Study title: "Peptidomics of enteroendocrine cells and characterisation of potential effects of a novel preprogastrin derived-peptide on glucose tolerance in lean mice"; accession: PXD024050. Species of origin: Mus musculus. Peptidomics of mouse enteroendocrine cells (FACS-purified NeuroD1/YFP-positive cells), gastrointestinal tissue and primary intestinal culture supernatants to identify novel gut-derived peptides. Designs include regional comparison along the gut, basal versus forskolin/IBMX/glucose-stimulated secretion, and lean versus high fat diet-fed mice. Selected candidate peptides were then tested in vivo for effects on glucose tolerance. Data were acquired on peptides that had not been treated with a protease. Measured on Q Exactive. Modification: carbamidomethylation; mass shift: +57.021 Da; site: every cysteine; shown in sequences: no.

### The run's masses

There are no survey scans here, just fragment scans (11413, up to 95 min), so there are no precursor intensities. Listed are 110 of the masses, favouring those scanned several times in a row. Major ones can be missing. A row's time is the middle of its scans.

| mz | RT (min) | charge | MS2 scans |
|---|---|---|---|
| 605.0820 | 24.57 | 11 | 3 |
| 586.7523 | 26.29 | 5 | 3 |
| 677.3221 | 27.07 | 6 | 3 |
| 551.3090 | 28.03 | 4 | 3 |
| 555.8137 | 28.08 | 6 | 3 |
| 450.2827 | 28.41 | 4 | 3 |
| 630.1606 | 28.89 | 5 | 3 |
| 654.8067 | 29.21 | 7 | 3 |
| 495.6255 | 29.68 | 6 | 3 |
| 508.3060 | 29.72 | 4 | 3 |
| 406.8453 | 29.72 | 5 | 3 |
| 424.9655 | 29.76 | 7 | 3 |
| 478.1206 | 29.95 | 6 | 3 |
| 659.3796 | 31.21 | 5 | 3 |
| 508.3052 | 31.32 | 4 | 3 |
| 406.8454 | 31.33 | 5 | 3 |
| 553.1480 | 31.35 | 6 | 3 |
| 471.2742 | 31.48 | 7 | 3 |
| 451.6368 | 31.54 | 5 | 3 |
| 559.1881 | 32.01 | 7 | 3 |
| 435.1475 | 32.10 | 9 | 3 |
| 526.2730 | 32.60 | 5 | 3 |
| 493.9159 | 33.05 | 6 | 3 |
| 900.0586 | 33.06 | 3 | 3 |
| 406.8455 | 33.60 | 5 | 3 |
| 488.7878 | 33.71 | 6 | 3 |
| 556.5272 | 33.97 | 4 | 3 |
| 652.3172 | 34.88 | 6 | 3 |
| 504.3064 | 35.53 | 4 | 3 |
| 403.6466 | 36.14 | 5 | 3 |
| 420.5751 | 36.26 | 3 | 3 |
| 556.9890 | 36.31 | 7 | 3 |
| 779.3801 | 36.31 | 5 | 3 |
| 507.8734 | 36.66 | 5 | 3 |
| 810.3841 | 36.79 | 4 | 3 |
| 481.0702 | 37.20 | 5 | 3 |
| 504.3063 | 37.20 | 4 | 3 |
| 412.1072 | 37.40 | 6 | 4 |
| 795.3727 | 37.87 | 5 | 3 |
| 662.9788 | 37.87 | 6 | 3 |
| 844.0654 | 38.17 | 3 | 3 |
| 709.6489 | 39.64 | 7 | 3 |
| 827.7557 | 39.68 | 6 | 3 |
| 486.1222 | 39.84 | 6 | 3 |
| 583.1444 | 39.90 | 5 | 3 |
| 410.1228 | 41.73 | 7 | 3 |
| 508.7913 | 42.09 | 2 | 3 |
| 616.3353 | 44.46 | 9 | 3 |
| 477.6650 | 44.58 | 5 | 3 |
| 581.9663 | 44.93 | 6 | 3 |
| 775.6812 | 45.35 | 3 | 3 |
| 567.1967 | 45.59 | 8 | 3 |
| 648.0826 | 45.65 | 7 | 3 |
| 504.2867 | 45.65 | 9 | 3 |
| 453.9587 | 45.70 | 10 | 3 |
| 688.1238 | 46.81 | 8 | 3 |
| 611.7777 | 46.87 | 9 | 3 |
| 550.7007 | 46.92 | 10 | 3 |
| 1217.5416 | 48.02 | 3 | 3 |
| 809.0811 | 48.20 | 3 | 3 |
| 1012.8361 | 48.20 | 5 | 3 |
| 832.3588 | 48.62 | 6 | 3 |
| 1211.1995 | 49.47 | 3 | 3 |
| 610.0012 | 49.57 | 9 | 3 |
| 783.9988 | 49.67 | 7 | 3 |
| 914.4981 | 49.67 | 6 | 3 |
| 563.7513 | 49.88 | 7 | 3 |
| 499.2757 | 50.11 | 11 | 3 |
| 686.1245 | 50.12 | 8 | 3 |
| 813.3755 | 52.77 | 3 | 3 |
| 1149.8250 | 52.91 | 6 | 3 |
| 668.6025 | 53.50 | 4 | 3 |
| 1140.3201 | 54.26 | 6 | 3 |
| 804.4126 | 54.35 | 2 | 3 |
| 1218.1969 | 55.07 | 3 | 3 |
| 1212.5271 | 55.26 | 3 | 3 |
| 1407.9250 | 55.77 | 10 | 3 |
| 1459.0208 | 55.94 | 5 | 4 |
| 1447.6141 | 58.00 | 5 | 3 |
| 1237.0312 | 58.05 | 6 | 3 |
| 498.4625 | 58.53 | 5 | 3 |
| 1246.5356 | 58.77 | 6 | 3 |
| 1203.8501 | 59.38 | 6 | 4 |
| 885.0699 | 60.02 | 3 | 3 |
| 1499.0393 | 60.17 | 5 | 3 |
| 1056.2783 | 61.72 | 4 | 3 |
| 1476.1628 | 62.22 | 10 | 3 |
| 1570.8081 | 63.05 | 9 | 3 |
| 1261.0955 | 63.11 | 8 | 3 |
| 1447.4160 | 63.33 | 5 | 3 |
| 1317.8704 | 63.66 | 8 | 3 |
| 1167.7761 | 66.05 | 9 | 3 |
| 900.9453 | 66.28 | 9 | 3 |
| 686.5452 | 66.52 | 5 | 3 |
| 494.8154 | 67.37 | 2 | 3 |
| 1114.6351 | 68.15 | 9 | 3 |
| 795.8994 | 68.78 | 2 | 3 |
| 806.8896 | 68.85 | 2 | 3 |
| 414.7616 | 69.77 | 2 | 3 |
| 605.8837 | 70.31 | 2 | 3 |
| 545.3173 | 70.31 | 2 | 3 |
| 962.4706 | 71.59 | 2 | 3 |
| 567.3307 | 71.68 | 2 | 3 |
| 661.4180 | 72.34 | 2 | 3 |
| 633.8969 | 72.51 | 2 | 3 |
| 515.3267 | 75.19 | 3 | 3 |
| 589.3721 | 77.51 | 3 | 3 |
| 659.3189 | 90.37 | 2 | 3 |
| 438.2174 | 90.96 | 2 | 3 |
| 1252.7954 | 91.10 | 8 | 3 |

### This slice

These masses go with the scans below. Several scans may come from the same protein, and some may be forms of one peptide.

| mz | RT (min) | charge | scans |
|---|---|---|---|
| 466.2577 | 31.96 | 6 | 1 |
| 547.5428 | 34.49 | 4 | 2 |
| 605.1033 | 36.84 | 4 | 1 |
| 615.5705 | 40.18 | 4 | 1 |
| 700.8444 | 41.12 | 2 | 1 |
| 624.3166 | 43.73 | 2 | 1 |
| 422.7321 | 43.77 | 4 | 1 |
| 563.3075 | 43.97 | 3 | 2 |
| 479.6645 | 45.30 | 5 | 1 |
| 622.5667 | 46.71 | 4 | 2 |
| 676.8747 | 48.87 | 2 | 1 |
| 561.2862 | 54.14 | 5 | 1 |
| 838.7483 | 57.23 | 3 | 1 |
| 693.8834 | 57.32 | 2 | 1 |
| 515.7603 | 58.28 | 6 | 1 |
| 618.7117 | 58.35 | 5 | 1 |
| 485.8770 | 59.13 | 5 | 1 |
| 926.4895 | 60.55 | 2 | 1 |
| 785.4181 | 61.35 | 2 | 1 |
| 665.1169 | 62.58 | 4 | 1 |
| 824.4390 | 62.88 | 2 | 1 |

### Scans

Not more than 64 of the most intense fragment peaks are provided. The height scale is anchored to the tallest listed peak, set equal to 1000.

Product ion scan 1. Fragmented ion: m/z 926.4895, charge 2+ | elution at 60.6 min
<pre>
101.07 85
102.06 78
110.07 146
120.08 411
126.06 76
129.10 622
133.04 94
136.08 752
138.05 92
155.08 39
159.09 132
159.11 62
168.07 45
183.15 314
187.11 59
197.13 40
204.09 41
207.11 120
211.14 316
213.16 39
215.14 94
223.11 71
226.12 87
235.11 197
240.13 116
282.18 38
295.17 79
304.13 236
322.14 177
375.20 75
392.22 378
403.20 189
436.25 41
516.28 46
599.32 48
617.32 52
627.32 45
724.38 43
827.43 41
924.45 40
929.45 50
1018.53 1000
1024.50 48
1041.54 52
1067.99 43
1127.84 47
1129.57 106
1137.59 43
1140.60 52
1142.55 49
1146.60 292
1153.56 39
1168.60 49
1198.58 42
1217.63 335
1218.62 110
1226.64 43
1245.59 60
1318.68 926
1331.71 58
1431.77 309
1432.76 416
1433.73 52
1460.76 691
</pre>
Peak assignments:
  295.17 y2 +IY
  392.22 y3 +P
  1018.53 y8
  1146.60 y9 +Q
  1217.63 y10 +A
  1318.68 y11 +T
  1431.77 y12 +L
  235.11 b2 +YA
  322.14 b3 +S
  1331.71 b12
  1460.76 b13 +E
  1129.57 y9-NH3
  304.13 b3-H2O
  403.20 b4-H2O
  516.28 b5-H2O
  827.43 b15-NH3++
  207.11 a2
  1432.76 a13
  159.11 SV-CO internal
  183.15 PI-CO internal
  187.11 SV internal
  197.13 LT-H2O internal
  211.14 PI internal
  213.16 VL internal
  215.14 LT internal
  226.12 QP internal
  101.07 Q immonium
  102.06 E immonium
  136.08 Y immonium
Peptide: YASVLTAQPRLMEPIY (prob. 0.99)
Source protein: Elongation factor 2 (Eef2, P58252)

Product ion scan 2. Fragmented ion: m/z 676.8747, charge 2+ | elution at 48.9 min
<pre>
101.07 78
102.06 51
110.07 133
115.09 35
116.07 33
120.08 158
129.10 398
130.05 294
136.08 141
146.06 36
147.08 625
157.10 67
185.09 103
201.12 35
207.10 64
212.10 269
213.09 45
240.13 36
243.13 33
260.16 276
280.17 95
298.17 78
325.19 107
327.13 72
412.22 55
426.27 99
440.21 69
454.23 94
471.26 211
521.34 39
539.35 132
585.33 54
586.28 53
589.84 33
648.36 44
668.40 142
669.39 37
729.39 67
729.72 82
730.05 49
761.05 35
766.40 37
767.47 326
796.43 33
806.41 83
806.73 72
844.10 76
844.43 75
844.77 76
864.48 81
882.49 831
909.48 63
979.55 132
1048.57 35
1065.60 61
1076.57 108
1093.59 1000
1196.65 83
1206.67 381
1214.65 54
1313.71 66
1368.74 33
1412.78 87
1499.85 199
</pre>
Peak assignments:
  147.08 y1 +Q
  260.16 y2 +I
  471.26 y4 +PN
  586.28 y5 +D
  185.09 b2 +SP
  298.17 b3 +L
  426.27 b4 +K
  539.35 b5 +L
  668.40 b6 +E
  767.47 b7 +V
  882.49 b8 +D
  979.55 b9 +P
  1093.59 b10 +N
  1206.67 b11 +I
  130.05 y1-NH3
  243.13 y2-NH3
  454.23 y4-NH3
  280.17 b3-H2O
  521.34 b5-H2O
  864.48 b8-H2O
  1076.57 b10-NH3
  157.10 a2
  212.10 PN internal
  213.09 DP internal
  325.19 PNI internal
  327.13 DPN internal
  440.21 DPNI internal
  101.07 Q immonium
  102.06 E immonium
Peptide: SPLKLEVDPNIQ (prob. 0.99)
Source protein: Keratin, type II cytoskeletal 8 (Krt8, P11679) (or a close relative)

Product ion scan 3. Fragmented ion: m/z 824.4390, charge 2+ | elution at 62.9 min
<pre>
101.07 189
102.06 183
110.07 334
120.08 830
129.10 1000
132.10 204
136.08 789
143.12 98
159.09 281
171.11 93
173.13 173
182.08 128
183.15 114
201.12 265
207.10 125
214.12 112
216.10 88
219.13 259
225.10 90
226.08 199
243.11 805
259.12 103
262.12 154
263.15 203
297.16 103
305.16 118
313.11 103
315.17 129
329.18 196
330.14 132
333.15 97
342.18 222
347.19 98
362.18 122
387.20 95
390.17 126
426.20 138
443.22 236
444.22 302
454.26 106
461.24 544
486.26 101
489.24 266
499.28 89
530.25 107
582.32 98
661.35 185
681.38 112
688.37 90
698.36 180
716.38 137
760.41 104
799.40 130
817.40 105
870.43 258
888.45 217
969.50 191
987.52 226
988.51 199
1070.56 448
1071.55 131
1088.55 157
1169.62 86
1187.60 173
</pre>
Peak assignments:
  132.10 y1 +L
  219.13 y2 +S
  347.19 y3 +Q
  461.24 y4 +N
  661.35 y6 +TV
  760.41 y7 +V
  262.12 b3 +FGG
  333.15 b4 +A
  390.17 b5 +G
  489.24 b6 +V
  716.38 b9 +GGI
  888.45 b11 +TA
  987.52 b12 +V
  201.12 y2-H2O
  329.18 y3-H2O
  443.22 y4-H2O
  444.22 y4-NH3
  698.36 b9-H2O
  799.40 b10-H2O
  870.43 b11-H2O
  969.50 b12-H2O
  1070.56 b13-H2O
  1169.62 b14-H2O
  305.16 a4
  362.18 a5
  143.12 GI-CO internal
  171.11 GI internal
  214.12 VN internal
  216.10 QS internal
  243.11 NQ internal
  297.16 TVN-H2O internal
  315.17 TVN internal
  342.18 VNQ internal
  101.07 Q immonium
  120.08 F immonium
Peptide: FGGAGVGGITAVTVNQSL (prob. 0.99)
Source protein: Keratin, type II cytoskeletal 8 (Krt8, P11679) (or a close relative)

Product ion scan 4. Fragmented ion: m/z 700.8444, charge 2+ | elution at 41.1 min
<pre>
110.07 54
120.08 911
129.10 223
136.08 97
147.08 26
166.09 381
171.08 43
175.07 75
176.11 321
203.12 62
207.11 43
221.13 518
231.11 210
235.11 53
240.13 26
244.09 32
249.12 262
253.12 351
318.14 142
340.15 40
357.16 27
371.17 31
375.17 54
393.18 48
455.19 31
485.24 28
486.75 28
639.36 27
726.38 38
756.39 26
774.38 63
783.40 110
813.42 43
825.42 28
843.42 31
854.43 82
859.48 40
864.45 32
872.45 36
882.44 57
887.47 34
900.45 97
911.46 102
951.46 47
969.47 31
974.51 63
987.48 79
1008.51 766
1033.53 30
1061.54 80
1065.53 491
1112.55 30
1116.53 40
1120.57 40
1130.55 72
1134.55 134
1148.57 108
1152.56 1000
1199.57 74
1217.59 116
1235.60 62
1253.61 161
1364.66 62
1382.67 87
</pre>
Peak assignments:
  166.09 y1 +F
  253.12 y2 +S
  340.15 y3 +S
  783.40 y7
  854.43 y8 +A
  911.46 y9 +G
  1008.51 y10 +P
  1065.53 y11 +G
  1152.56 y12 +S
  1253.61 y13 +T
  249.12 b2 +FT
  393.18 b4 +SG
  774.38 b8
  887.47 b9 +I
  974.51 b10 +S
  1061.54 b11 +S
  1148.57 b12 +S
  1235.60 b13 +S
  235.11 y2-H2O
  1134.55 y12-H2O
  231.11 b2-H2O
  318.14 b3-H2O
  375.17 b4-H2O
  1130.55 b12-H2O
  1217.59 b13-H2O
  221.13 a2
  859.48 a9
  1033.53 a11
  1120.57 a12
  147.08 SS-CO internal
  175.07 SS internal
  120.08 F immonium
Peptide: FTSGPGARISSSSF (prob. 0.99)
Source protein: Keratin, type II cytoskeletal 8 (Krt8, P11679) (or a close relative)

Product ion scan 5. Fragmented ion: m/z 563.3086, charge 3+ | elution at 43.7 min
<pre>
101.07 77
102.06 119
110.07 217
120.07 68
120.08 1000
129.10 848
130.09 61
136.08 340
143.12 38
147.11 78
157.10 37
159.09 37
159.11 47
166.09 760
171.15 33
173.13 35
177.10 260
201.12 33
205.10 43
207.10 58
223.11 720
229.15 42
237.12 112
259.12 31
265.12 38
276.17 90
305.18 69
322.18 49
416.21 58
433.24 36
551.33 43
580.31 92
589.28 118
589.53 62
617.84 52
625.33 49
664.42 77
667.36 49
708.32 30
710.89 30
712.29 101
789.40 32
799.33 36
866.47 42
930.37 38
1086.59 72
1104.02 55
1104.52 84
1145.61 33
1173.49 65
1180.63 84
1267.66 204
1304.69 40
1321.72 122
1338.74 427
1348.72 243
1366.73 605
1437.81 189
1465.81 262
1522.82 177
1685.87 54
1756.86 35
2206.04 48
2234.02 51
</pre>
Peak assignments:
  166.09 y1 +F
  223.11 y2 +G
  322.18 y3 +V
  276.17 b2 +FK
  551.33 b4 +KF
  664.42 b5 +I
  866.47 b7 +SD
  1180.63 b10 +KDA
  1267.66 b11 +S
  1366.73 b12 +V
  1465.81 b13 +V
  1522.82 b14 +G
  205.10 y2-H2O
  625.33 b11-H2O++
  1348.72 b12-H2O
  1338.74 a12
  1437.81 a13
  129.10 VG-CO internal
  157.10 VG internal
  173.13 IS-CO internal
  201.12 IS internal
  120.08 F immonium
Peptide: FKKFISDKDASVVGF (prob. 0.98)
Source protein: Protein disulfide-isomerase A3 (Pdia3, P27773)

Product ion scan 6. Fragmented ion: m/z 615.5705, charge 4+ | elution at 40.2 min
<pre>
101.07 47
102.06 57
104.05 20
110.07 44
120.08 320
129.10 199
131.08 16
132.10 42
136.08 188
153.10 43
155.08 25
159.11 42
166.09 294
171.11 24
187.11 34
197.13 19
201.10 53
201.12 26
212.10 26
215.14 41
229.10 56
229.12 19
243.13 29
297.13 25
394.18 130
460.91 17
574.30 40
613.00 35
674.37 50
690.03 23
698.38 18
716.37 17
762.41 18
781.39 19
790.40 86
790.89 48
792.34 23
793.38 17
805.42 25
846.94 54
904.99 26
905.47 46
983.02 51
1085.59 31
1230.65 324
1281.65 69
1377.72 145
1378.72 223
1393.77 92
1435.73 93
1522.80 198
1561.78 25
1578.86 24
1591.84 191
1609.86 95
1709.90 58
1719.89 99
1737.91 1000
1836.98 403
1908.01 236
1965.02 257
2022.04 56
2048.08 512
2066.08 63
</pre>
Peak assignments:
  166.09 y1 +F
  297.13 y2 +M
  394.18 y3 +P
  1393.77 b12
  1522.80 b13 +E
  1609.86 b14 +S
  805.42 b14++
  1737.91 b15 +Q
  1836.98 b16 +V
  613.00 b16+++
  1908.01 b17 +A
  1965.02 b18 +G
  983.02 b18++
  2066.08 b19 +T
  1591.84 b14-H2O
  1719.89 b15-H2O
  2048.08 b19-H2O
  129.10 a2
  171.11 VA internal
  201.10 PM-CO internal
  229.10 PM internal
  101.07 Q immonium
  102.06 E immonium
  104.05 M immonium
  110.07 H immonium
  120.08 F immonium
Peptide: GVLNRKRGHVFEESQVAGTPMF (prob. 0.90)
Source protein: Elongation factor 2 (Eef2, P58252)

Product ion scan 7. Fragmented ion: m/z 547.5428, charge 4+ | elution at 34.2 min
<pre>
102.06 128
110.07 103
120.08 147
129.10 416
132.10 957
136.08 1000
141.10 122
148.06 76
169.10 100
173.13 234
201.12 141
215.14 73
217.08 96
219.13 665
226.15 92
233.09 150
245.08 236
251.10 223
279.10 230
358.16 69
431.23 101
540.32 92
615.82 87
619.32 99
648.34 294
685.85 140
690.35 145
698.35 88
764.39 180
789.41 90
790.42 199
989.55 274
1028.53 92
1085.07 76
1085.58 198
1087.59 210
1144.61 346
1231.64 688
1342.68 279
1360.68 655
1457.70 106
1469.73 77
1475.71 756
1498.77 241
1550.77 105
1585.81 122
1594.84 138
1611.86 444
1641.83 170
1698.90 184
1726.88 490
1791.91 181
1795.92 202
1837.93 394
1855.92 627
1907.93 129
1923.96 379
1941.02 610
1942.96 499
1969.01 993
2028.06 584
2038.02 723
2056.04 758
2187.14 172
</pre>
Peak assignments:
  132.10 y1 +L
  219.13 y2 +S
  169.10 b2 +AP
  540.32 b5 +KKD
  431.23 b8++ +SPH
  989.55 b9 +K
  685.85 b12++ +SYM
  1498.77 b13 +K
  1611.86 b14 +I
  1726.88 b15 +D
  1855.92 b16 +E
  619.32 b16+++
  1969.01 b17 +L
  2056.04 b18 +S
  1028.53 b18++
  201.12 y2-H2O
  1594.84 b14-NH3
  1837.93 b16-H2O
  2038.02 b18-H2O
  141.10 a2
  1698.90 a15
  1941.02 a17
  2028.06 a18
  2187.14 precursor
  217.08 DE-CO internal
  226.15 PK internal
  233.09 SY-H2O internal
  245.08 DE internal
  251.10 SY internal
  358.16 IDE internal
  102.06 E immonium
  110.07 H immonium
  136.08 Y immonium
Peptide: APKKDSPHKSYMKIDELSL (prob. 0.99)
Source protein: MICOS complex subunit Mic26 (Apoo, Q9DCZ4)

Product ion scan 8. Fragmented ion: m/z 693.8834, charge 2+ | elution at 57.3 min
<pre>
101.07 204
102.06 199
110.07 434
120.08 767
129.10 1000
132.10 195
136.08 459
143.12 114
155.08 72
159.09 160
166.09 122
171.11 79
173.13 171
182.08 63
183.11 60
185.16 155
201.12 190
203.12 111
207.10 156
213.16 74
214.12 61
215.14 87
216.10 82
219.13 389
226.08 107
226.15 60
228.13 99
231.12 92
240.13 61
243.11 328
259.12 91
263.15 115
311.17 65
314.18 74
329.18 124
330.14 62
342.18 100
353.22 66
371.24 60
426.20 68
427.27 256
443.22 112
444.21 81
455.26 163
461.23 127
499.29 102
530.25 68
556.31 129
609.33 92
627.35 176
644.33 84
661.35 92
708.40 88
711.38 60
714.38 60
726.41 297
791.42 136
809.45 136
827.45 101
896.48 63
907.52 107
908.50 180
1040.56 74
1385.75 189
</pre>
Against scan 3, the neutral mass is about 261.11 Da lighter. Recurring here: scan 3's y1, y2, y4 and y6. Moved by the same mass: that scan's b6 to 228.13 (b3 here), b9 to 455.26 (b6 here), b11 to 627.35 (b8 here), b12 to 726.41 (b9 here).
Peak assignments:
  132.10 y1 +L
  219.13 y2 +S
  461.23 y4 +NQ
  661.35 y6 +TV
  228.13 b3 +AGV
  342.18 b5 +GG
  455.26 b6 +I
  556.31 b7 +T
  627.35 b8 +A
  726.41 b9 +V
  827.45 b10 +T
  1040.56 b12 +VN
  201.12 y2-H2O
  329.18 y3-H2O
  443.22 y4-H2O
  444.21 y4-NH3
  644.33 y6-NH3
  609.33 b8-H2O
  708.40 b9-H2O
  809.45 b10-H2O
  908.50 b11-H2O
  101.07 a2
  314.18 a5
  427.27 a6
  214.12 GVG internal
  330.14 NQS internal
Peptide: AGVGGITAVTVNQSL (prob. 0.99)
Source protein: Keratin, type II cytoskeletal 8 (Krt8, P11679) (or a close relative)

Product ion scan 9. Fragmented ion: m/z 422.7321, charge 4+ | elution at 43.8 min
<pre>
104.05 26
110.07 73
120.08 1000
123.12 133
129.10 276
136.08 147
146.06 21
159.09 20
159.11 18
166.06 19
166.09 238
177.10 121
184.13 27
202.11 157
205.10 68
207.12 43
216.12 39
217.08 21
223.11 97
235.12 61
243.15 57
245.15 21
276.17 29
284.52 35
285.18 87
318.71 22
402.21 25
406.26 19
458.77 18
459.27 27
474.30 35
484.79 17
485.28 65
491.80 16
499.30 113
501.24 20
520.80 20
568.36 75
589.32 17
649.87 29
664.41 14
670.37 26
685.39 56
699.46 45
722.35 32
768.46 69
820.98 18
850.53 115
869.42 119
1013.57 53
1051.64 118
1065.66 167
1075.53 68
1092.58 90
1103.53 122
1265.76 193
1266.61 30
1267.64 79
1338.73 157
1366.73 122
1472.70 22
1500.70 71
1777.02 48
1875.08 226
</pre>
The same neutral mass as scan 5, at another charge and at about the same time. The peaks in common include that scan's b2, b5, b12, y1 and y2.
Peak assignments:
  166.09 y1 +F
  223.11 y2 +G
  276.17 b2 +FK
  664.41 b5 +KFI
  1366.73 b12
  205.10 y2-H2O
  1338.73 a12
  120.08 F immonium
Peptide: FKKFISDKDASVVGF (prob. 0.90)
Source protein: Protein disulfide-isomerase A3 (Pdia3, P27773)

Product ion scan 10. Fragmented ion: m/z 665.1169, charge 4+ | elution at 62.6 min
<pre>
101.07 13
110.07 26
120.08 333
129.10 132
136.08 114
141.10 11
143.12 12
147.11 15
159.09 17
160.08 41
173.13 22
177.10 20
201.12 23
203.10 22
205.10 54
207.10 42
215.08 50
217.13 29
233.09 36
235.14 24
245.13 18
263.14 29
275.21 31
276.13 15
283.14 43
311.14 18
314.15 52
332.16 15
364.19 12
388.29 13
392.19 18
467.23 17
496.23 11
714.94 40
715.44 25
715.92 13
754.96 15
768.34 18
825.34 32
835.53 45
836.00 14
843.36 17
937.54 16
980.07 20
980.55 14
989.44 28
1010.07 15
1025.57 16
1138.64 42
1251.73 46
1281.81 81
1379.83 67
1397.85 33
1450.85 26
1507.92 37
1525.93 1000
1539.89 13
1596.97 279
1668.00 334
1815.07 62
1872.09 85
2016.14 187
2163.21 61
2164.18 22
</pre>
Peak assignments:
  147.11 y1 +K
  275.21 y2 +K
  388.29 y3 +L
  1281.81 y10
  714.94 y11++ +F
  1525.93 y12 +P
  1596.97 y13 +A
  1668.00 y14 +A
  1815.07 y15 +F
  1872.09 y16 +G
  980.07 y17++ +S
  2016.14 y18 +G
  2163.21 y19 +F
  233.09 b2 +MT
  332.16 b3 +V
  129.10 y1-H2O
  754.96 y12-NH3++
  215.08 b2-H2O
  314.15 b3-H2O
  768.34 b7-H2O
  205.10 a2
  173.13 TV-CO internal
  201.12 TV internal
  217.13 PF-CO internal
  235.14 VY-CO internal
  245.13 PF internal
  263.14 VY internal
  276.13 GFA internal
  283.14 YF-CO internal
  311.14 YF internal
  364.19 TVY internal
  392.19 PFF internal
  467.23 VYFG internal
  101.07 Q immonium
  110.07 H immonium
  120.08 F immonium
  136.08 Y immonium
Peptide: MTVYFGSGFAAPFFIVRHQLLKK (prob. 0.99)
Source protein: Cytochrome c oxidase subunit 7C, mitochondrial (Cox7c, P17665)

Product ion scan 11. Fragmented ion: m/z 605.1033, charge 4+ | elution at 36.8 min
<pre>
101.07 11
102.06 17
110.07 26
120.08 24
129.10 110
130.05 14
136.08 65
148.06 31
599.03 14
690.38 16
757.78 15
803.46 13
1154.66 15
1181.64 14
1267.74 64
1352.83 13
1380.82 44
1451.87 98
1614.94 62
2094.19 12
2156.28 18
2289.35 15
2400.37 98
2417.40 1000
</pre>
Peak assignments:
  148.06 y1 +E
  690.38 y6
  803.46 y7 +L
  2289.35 y20
  1154.66 b11
  1267.74 b12 +L
  1380.82 b13 +I
  1451.87 b14 +A
  1614.94 b15 +Y
  2156.28 b20
  130.05 y1-H2O
  101.07 a2
  1352.83 a13
  102.06 E immonium
  136.08 Y immonium
Peptide: AGIKKKGERADLIAYLKKATNE (prob. 0.90)
Source protein: Cytochrome c, somatic (Cycs, P62897)

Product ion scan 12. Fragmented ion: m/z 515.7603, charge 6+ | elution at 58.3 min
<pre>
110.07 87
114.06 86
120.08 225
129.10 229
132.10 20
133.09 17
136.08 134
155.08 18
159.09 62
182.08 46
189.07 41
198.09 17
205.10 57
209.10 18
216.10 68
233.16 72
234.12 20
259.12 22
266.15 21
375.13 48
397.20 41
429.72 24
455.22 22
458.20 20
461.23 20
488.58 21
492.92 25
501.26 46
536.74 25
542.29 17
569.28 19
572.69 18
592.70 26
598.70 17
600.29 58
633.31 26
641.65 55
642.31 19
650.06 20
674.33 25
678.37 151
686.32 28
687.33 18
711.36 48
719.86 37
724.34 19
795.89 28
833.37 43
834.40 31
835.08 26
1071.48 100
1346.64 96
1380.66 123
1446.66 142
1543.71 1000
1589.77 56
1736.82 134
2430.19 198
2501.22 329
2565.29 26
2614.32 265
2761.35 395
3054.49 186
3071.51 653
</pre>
Peak assignments:
  678.37 y5
  397.20 y6++ +D
  1071.48 y8 +YD
  600.29 y9++ +K
  1346.64 y10 +F
  1589.77 y12 +DK
  1736.82 y13 +F
  641.65 y14+++ +W
  2430.19 y18
  2501.22 y19 +A
  834.40 y19+++
  2614.32 y20 +L
  2761.35 y21 +F
  114.06 b1 +[Acetyl]-A
  458.20 b4-H2O
  198.09 TN-H2O internal
  209.10 AH internal
  216.10 TN internal
  110.07 H immonium
  120.08 F immonium
  136.08 Y immonium
  159.09 W immonium
Peptide: [Acetyl]-ATNFLAHEKIWFDKFKYDDAERRF (prob. 0.99)
Source protein: Elongation factor 1-delta (Eef1d, P57776)

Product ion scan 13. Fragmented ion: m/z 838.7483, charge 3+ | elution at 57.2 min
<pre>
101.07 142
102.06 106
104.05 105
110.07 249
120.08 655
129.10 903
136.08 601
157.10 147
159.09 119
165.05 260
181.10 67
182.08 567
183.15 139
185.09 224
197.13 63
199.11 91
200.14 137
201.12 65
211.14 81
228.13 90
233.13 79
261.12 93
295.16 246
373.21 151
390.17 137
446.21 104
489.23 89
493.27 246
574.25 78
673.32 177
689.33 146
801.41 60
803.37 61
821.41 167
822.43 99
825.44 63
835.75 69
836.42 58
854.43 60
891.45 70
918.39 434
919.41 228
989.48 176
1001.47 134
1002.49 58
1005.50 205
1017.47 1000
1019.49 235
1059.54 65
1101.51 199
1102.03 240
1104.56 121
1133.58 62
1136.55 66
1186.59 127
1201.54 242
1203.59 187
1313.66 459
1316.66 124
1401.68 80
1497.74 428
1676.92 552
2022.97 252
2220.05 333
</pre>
Peak assignments:
  182.08 y1 +Y
  295.16 y2 +I
  493.27 y4 +PT
  825.44 y7 +KGF
  1313.66 y11
  1497.74 y13 +PS
  200.14 b2 +AK
  446.21 b4 +MD
  689.33 b7 +ATA
  803.37 b8 +N
  918.39 b9 +D
  1017.47 b10 +V
  1201.54 b12 +PS
  2220.05 b21
  1002.49 b19-H2O++
  1102.03 b21-NH3++
  157.10 PS-CO internal
  181.10 PT-H2O internal
  185.09 PS internal
  197.13 VP internal
  199.11 PT internal
  233.13 PY-CO internal
  261.12 PY internal
  390.17 PYE internal
  489.23 PYEV internal
  574.25 PSPYE internal
  102.06 E immonium
  104.05 M immonium
  120.08 F immonium
  136.08 Y immonium
Peptide: AKMDATANDVPSPYEVKGFPTIY (prob. 0.99)
Source protein: Protein disulfide-isomerase A3 (Pdia3, P27773)

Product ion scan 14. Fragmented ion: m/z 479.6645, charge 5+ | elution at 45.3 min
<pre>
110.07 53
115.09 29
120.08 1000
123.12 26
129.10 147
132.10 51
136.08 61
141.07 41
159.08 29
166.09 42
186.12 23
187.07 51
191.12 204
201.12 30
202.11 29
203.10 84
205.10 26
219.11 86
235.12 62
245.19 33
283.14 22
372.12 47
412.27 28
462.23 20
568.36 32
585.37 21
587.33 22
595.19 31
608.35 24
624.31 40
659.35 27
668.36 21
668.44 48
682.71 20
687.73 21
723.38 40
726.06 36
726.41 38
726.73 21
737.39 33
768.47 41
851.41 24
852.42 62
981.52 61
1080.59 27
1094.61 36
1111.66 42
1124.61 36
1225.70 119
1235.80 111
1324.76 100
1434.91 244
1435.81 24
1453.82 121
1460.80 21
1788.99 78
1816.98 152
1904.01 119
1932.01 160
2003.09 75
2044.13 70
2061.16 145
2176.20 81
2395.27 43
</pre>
Peak assignments:
  132.10 y1 +L
  245.19 y2 +I
  1111.66 y10
  1225.70 y11 +N
  1324.76 y12 +V
  1453.82 y13 +E
  2061.16 y19
  687.73 y19+++
  2176.20 y20 +D
  726.06 y20+++
  219.11 b2 +FA
  1435.81 y13-H2O
  2044.13 y19-NH3
  191.12 a2
  159.08 AD-CO internal
  186.12 GK internal
  187.07 AD internal
  201.12 TV internal
  235.12 PH internal
  110.07 H immonium
  120.08 F immonium
Peptide: FADGPRPTVEVNGKKFTAPHIL (prob. 0.90)
Source protein: Glutathione reductase, mitochondrial (Gsr, P47791)

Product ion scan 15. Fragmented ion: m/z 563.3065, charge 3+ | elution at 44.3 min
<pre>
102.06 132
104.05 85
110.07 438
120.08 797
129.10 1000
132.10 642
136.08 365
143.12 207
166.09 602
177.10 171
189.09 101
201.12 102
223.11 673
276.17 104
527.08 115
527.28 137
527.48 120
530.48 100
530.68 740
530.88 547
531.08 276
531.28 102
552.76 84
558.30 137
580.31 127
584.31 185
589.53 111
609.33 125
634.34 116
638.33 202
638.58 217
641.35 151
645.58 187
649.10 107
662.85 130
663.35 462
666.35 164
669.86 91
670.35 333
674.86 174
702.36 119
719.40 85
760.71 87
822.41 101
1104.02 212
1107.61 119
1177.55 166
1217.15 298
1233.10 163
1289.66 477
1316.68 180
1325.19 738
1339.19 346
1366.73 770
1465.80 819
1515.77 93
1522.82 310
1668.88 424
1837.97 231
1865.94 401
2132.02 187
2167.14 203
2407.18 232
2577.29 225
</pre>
Same neutral mass as scan 9, at another charge and at about the same time. Shared peaks include scan 9's b2, b12, y1 and y2.
Peak assignments:
  166.09 y1 +F
  223.11 y2 +G
  276.17 b2 +FK
  634.34 b11++
  1366.73 b12 +V
  1465.80 b13 +V
  1522.82 b14 +G
  674.86 b12-H2O++
  120.08 F immonium
Peptide: FKKFISDKDASVVGF (prob. 0.90)
Source protein: Protein disulfide-isomerase A3 (Pdia3, P27773)

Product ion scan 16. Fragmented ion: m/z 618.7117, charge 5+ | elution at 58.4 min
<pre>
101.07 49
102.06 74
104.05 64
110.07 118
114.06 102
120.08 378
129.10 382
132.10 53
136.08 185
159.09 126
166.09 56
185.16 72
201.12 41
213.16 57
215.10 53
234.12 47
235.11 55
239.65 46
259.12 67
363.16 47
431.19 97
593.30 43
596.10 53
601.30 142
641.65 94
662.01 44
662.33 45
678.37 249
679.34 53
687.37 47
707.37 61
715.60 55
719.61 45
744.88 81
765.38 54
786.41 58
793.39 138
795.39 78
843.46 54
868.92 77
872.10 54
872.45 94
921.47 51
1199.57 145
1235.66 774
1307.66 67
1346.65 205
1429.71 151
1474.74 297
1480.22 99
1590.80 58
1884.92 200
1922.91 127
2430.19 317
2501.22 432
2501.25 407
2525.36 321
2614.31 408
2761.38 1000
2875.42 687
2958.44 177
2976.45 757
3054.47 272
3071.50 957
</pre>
The same neutral mass as scan 12, at another charge and at about the same time. The peaks in common include that scan's b1, y5, y10, y14+++, y18, y19, y20 and y21.
Peak assignments:
  166.09 y1 +F
  239.65 y3++ +RR
  678.37 y5 +AE
  793.39 y6 +D
  1199.57 y9 +KYD
  1346.65 y10 +F
  1474.74 y11 +K
  795.39 y12++ +D
  868.92 y13++ +F
  1922.91 y14 +W
  641.65 y14+++
  679.34 y15+++ +I
  2430.19 y18 +HEK
  2501.25 y19 +A
  2614.31 y20 +L
  1307.66 y20++
  872.10 y20+++
  2761.38 y21 +F
  2875.42 y22 +N
  2976.45 y23 +T
  596.10 y23^5
  114.06 b1 +[Acetyl]-A
  215.10 b2 +T
  872.45 b14++
  1429.71 y22-NH3++
  2958.44 y23-H2O
  1480.22 y23-NH3++
  363.16 TNF internal
  102.06 E immonium
  110.07 H immonium
  120.08 F immonium
  136.08 Y immonium
  159.09 W immonium
Peptide: [Acetyl]-ATNFLAHEKIWFDKFKYDDAERRF (prob. 0.99)
Source protein: Elongation factor 1-delta (Eef1d, P57776)

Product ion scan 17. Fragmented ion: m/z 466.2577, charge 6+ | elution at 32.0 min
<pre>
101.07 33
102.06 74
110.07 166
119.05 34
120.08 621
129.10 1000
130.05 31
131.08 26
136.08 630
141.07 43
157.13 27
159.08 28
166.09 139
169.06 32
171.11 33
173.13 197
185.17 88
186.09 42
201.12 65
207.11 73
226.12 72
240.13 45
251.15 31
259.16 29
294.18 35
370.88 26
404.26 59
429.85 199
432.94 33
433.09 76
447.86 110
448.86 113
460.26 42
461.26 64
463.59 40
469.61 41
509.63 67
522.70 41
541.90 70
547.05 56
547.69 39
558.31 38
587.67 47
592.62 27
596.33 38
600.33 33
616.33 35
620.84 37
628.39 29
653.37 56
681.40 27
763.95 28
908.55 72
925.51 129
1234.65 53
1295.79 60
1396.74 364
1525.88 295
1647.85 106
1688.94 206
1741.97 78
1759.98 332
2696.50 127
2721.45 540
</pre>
Peak assignments:
  166.09 y1 +F
  294.18 y2 +K
  404.26 y7++
  908.55 y8 +T
  1295.79 y11 +KKM
  1525.88 y13 +TE
  1688.94 y14 +Y
  1759.98 y15 +A
  2721.45 y23
  186.09 b2 +AN
  461.26 b4 +KF
  1741.97 y15-H2O
  169.06 b2-NH3
  171.11 VA internal
  173.13 TV-CO internal
  201.12 TV internal
  102.06 E immonium
  120.08 F immonium
  136.08 Y immonium
Peptide: ANKFEDKTVAYTEKKMTSGKIKKF (prob. 0.90)
Source protein: Protein disulfide-isomerase A3 (Pdia3, P27773)

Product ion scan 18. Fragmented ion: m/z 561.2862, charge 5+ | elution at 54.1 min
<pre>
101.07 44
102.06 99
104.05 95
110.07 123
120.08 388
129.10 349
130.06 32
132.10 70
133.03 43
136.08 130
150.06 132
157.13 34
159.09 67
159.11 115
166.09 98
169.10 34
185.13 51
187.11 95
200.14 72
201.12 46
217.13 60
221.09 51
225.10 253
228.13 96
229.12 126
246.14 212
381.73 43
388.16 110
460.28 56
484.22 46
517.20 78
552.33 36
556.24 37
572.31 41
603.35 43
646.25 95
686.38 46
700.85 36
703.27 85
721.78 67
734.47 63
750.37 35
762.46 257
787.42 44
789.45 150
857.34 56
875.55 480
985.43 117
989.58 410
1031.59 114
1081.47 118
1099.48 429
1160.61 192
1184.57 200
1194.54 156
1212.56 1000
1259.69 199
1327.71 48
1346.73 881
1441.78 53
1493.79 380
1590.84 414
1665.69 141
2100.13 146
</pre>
Peak assignments:
  150.06 y1 +M
  221.09 y2 +A
  789.45 y6
  1031.59 y8 +NK
  1259.69 y10 +VE
  1346.73 y11 +S
  1493.79 y12 +F
  1590.84 y13 +P
  2100.13 y18
  225.10 b2 +SH
  388.16 b3 +Y
  517.20 b4 +E
  646.25 b5 +E
  703.27 b6 +G
  857.34 b8 +PG
  985.43 b9 +K
  1099.48 b10 +N
  1212.56 b11 +L
  787.42 y13-NH3++
  484.22 b9-H2O++
  1081.47 b10-H2O
  1184.57 a11
  157.13 LA-CO internal
  159.11 SV-CO internal
  169.10 SV-H2O internal
  185.13 LA internal
  187.11 SV internal
  200.14 NL-CO internal
  201.12 VE-CO internal
  228.13 NL internal
  229.12 VE internal
  102.06 E immonium
  104.05 M immonium
  110.07 H immonium
  120.08 F immonium
  136.08 Y immonium
  159.09 W immonium
Peptide: SHYEEGPGKNLPFSVENKWRLLAM (prob. 0.99)
Source protein: Cytochrome c oxidase subunit 7C, mitochondrial (Cox7c, P17665)

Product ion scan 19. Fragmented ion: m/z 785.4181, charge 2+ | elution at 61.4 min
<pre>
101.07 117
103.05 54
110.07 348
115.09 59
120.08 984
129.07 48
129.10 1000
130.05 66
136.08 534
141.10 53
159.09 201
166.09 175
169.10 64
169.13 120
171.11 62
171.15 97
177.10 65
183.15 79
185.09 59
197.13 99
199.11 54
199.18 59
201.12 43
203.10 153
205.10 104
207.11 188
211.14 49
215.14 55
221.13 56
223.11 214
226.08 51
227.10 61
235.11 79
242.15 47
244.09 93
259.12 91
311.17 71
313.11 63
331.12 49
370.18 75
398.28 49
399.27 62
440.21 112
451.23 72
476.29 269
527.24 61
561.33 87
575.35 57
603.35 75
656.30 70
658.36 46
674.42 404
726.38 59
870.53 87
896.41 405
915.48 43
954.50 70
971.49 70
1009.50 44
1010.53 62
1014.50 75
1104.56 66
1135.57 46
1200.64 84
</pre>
Peak assignments:
  166.09 y1 +F
  223.11 y2 +G
  370.18 y3 +F
  896.41 y8
  1009.50 y9 +L
  398.28 b4
  561.33 b5 +Y
  674.42 b6 +L
  870.53 b8 +PV
  1200.64 b11 +NES
  205.10 y2-H2O
  171.15 a2
  311.17 PVN internal
  313.11 NES-H2O internal
  331.12 NES internal
  440.21 PVNE internal
  476.29 KAYL internal
  527.24 PVNES internal
  120.08 F immonium
  136.08 Y immonium
Peptide: VVKAYLPVNESFGF (prob. 0.99)
Source protein: Elongation factor 2 (Eef2, P58252)

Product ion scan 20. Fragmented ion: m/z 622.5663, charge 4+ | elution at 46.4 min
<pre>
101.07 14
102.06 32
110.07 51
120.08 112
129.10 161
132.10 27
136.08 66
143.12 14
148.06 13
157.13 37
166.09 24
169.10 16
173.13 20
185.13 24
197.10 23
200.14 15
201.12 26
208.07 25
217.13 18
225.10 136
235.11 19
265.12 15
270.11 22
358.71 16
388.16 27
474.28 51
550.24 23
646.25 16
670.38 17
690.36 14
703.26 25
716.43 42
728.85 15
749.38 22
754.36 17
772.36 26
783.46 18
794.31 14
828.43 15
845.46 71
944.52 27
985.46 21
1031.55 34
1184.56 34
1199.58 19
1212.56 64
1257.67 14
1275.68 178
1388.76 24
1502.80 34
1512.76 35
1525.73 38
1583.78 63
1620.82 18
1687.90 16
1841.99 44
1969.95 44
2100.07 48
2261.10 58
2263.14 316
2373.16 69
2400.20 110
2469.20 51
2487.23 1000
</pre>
Against scan 18, this peptide measures about 315.16 Da lighter. Recurring here: scan 18's b2, b3, b5, b6 and b11. Moved by the same mass: that scan's y6 to 474.28 (y3 here), y8 to 716.43 (y5 here), y10 to 944.52 (y7 here), y11 to 1031.55 (y8 here), y13 to 1275.68 (y10 here).
Peak assignments:
  132.10 y1 +L
  474.28 y3 +WR
  716.43 y5 +NK
  358.71 y5++
  845.46 y6 +E
  944.52 y7 +V
  1031.55 y8 +S
  1275.68 y10 +PF
  1388.76 y11 +L
  1502.80 y12 +N
  1687.90 y14 +GK
  1841.99 y16 +GP
  2100.07 y18 +EE
  2263.14 y19 +Y
  2400.20 y20 +H
  225.10 b2 +SH
  388.16 b3 +Y
  646.25 b5 +EE
  703.26 b6 +G
  550.24 b10++
  1212.56 b11 +L
  728.85 b13++ +PF
  772.36 b14++ +S
  828.43 y6-NH3
  1257.67 y10-H2O
  1525.73 b14-H2O
  197.10 a2
  1184.56 a11
  2487.23 precursor
  235.11 FS internal
  102.06 E immonium
  110.07 H immonium
  120.08 F immonium
  136.08 Y immonium
Peptide: SHYEEGPGKNLPFSVENKWRL (prob. 0.99)
Source protein: Cytochrome c oxidase subunit 7C, mitochondrial (Cox7c, P17665)

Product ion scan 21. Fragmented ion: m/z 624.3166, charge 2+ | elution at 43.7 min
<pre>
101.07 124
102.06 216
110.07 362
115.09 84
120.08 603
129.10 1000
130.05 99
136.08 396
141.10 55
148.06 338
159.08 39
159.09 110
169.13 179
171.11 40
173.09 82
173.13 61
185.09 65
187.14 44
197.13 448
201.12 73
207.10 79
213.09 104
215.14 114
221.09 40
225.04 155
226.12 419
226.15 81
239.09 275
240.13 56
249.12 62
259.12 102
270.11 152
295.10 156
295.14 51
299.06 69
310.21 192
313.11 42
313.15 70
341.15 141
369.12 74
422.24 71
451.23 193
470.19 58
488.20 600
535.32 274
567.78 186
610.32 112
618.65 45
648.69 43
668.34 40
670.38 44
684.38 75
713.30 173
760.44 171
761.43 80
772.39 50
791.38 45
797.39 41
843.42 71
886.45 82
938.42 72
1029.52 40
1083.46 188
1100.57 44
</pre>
Peak assignments:
  148.06 y1 +E
  488.20 y5
  713.30 y7 +PQ
  938.42 y9 +PQ
  197.13 b2 +PV
  310.21 b3 +I
  535.32 b5 +PQ
  760.44 b7 +PQ
  1029.52 b10 +PDG
  1100.57 b11 +A
  130.05 y1-H2O
  470.19 y5-H2O
  169.13 a2
  270.11 PDG internal
  341.15 QPD internal
  451.23 PQPQ internal
  101.07 Q immonium
  102.06 E immonium
Peptide: PVIPQPQPDGAE (prob. 0.99)
Source protein: Alpha-2-HS-glycoprotein (AHSG, P12763, Bos taurus), a common contaminant

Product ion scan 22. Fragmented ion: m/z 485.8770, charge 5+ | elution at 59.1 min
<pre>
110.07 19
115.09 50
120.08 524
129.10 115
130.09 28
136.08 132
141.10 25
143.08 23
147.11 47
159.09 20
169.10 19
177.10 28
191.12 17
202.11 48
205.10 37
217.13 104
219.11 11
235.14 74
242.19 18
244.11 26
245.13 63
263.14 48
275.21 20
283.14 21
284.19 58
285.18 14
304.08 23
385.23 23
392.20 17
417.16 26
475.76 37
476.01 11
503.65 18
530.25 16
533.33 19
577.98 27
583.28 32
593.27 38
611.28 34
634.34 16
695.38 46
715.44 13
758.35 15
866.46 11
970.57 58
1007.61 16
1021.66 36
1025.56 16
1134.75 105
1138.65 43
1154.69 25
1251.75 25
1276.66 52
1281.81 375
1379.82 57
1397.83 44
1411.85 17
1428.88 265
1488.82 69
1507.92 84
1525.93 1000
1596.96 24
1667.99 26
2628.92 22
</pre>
Against scan 10, this peptide measures about 232.09 Da lighter. The peaks in common include scan 10's y1, y2, y10, y12, y13 and y14.
Peak assignments:
  147.11 y1 +K
  275.21 y2 +K
  1021.66 y8
  1134.75 y9 +I
  1281.81 y10 +F
  1428.88 y11 +F
  1525.93 y12 +P
  1596.96 y13 +A
  1667.99 y14 +A
  263.14 b2 +VY
  611.28 b6
  758.35 b7 +F
  129.10 y1-H2O
  130.09 y1-NH3
  1411.85 y11-NH3
  245.13 b2-H2O
  392.20 b3-H2O
  593.27 b6-H2O
  235.14 a2
  583.28 a6
  115.09 AA-CO internal
  141.10 AP-CO internal
  143.08 AA internal
  169.10 AP internal
  177.10 FG-CO internal
  191.12 FA-CO internal
  205.10 FG internal
  219.11 FA internal
  242.19 LK internal
  110.07 H immonium
  120.08 F immonium
  136.08 Y immonium
Peptide: VYFGSGFAAPFFIVRHQLLKK (prob. 0.99)
Source protein: Cytochrome c oxidase subunit 7C, mitochondrial (Cox7c, P17665)

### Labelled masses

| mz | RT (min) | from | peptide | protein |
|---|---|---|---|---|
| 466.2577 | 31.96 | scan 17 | ANKFEDKTVAYTEKKMTSGKIKKF | Pdia3 |
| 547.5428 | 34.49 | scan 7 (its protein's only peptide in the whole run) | APKKDSPHKSYMKIDELSL | Apoo (rests on one peptide) |
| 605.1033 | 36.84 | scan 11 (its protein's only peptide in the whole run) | AGIKKKGERADLIAYLKKATNE | Cycs (rests on one peptide) |
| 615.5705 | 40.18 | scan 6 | GVLNRKRGHVFEESQVAGTPMF | Eef2 |
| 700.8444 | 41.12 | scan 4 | FTSGPGARISSSSF | Krt8 (or a close relative) |
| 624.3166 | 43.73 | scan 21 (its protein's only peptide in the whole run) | PVIPQPQPDGAE | AHSG of Bos taurus, a contaminant (rests on one peptide) |
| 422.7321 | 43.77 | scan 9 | FKKFISDKDASVVGF | Pdia3 |
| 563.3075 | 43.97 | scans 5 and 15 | FKKFISDKDASVVGF | Pdia3 |
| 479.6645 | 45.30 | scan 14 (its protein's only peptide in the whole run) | FADGPRPTVEVNGKKFTAPHIL | Gsr (rests on one peptide) |
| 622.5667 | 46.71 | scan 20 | SHYEEGPGKNLPFSVENKWRL | Cox7c |
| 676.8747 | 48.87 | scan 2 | SPLKLEVDPNIQ | Krt8 (or a close relative) |
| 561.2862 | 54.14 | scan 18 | SHYEEGPGKNLPFSVENKWRLLAM | Cox7c |
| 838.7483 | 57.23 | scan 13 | AKMDATANDVPSPYEVKGFPTIY | Pdia3 |
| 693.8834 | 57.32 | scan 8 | AGVGGITAVTVNQSL | Krt8 (or a close relative) |
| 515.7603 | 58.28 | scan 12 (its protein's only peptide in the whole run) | [Acetyl]-ATNFLAHEKIWFDKFKYDDAERRF | Eef1d (rests on one peptide) |
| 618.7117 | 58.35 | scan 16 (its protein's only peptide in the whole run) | [Acetyl]-ATNFLAHEKIWFDKFKYDDAERRF | Eef1d (rests on one peptide) |
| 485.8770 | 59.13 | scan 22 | VYFGSGFAAPFFIVRHQLLKK | Cox7c |
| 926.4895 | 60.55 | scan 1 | YASVLTAQPRLMEPIY | Eef2 |
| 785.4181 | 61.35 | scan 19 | VVKAYLPVNESFGF | Eef2 |
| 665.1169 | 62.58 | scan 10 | MTVYFGSGFAAPFFIVRHQLLKK | Cox7c |
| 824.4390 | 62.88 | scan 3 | FGGAGVGGITAVTVNQSL | Krt8 (or a close relative) |

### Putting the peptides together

- Scans 1, 6 and 19: 3 peptides of Elongation factor 2 (Eef2, P58252). These scans cover residues 730-745 and 761-796 of its 858 residues.
- Scans 2, 3, 4 and 8: 4 peptides of Keratin, type II cytoskeletal 8 (Krt8, P11679). These scans cover residues 25-38, 61-78 and 80-91 of its 490 residues.
- Scans 5, 9, 13, 15 and 17: 3 peptides of Protein disulfide-isomerase A3 (Pdia3, P27773). These scans cover residues 145-159, 212-235 and 432-454 of its 505 residues.
- Scans 10, 18, 20 and 22: 4 peptides of Cytochrome c oxidase subunit 7C, mitochondrial (Cox7c, P17665). These scans cover residues 17-63 of its 63 residues.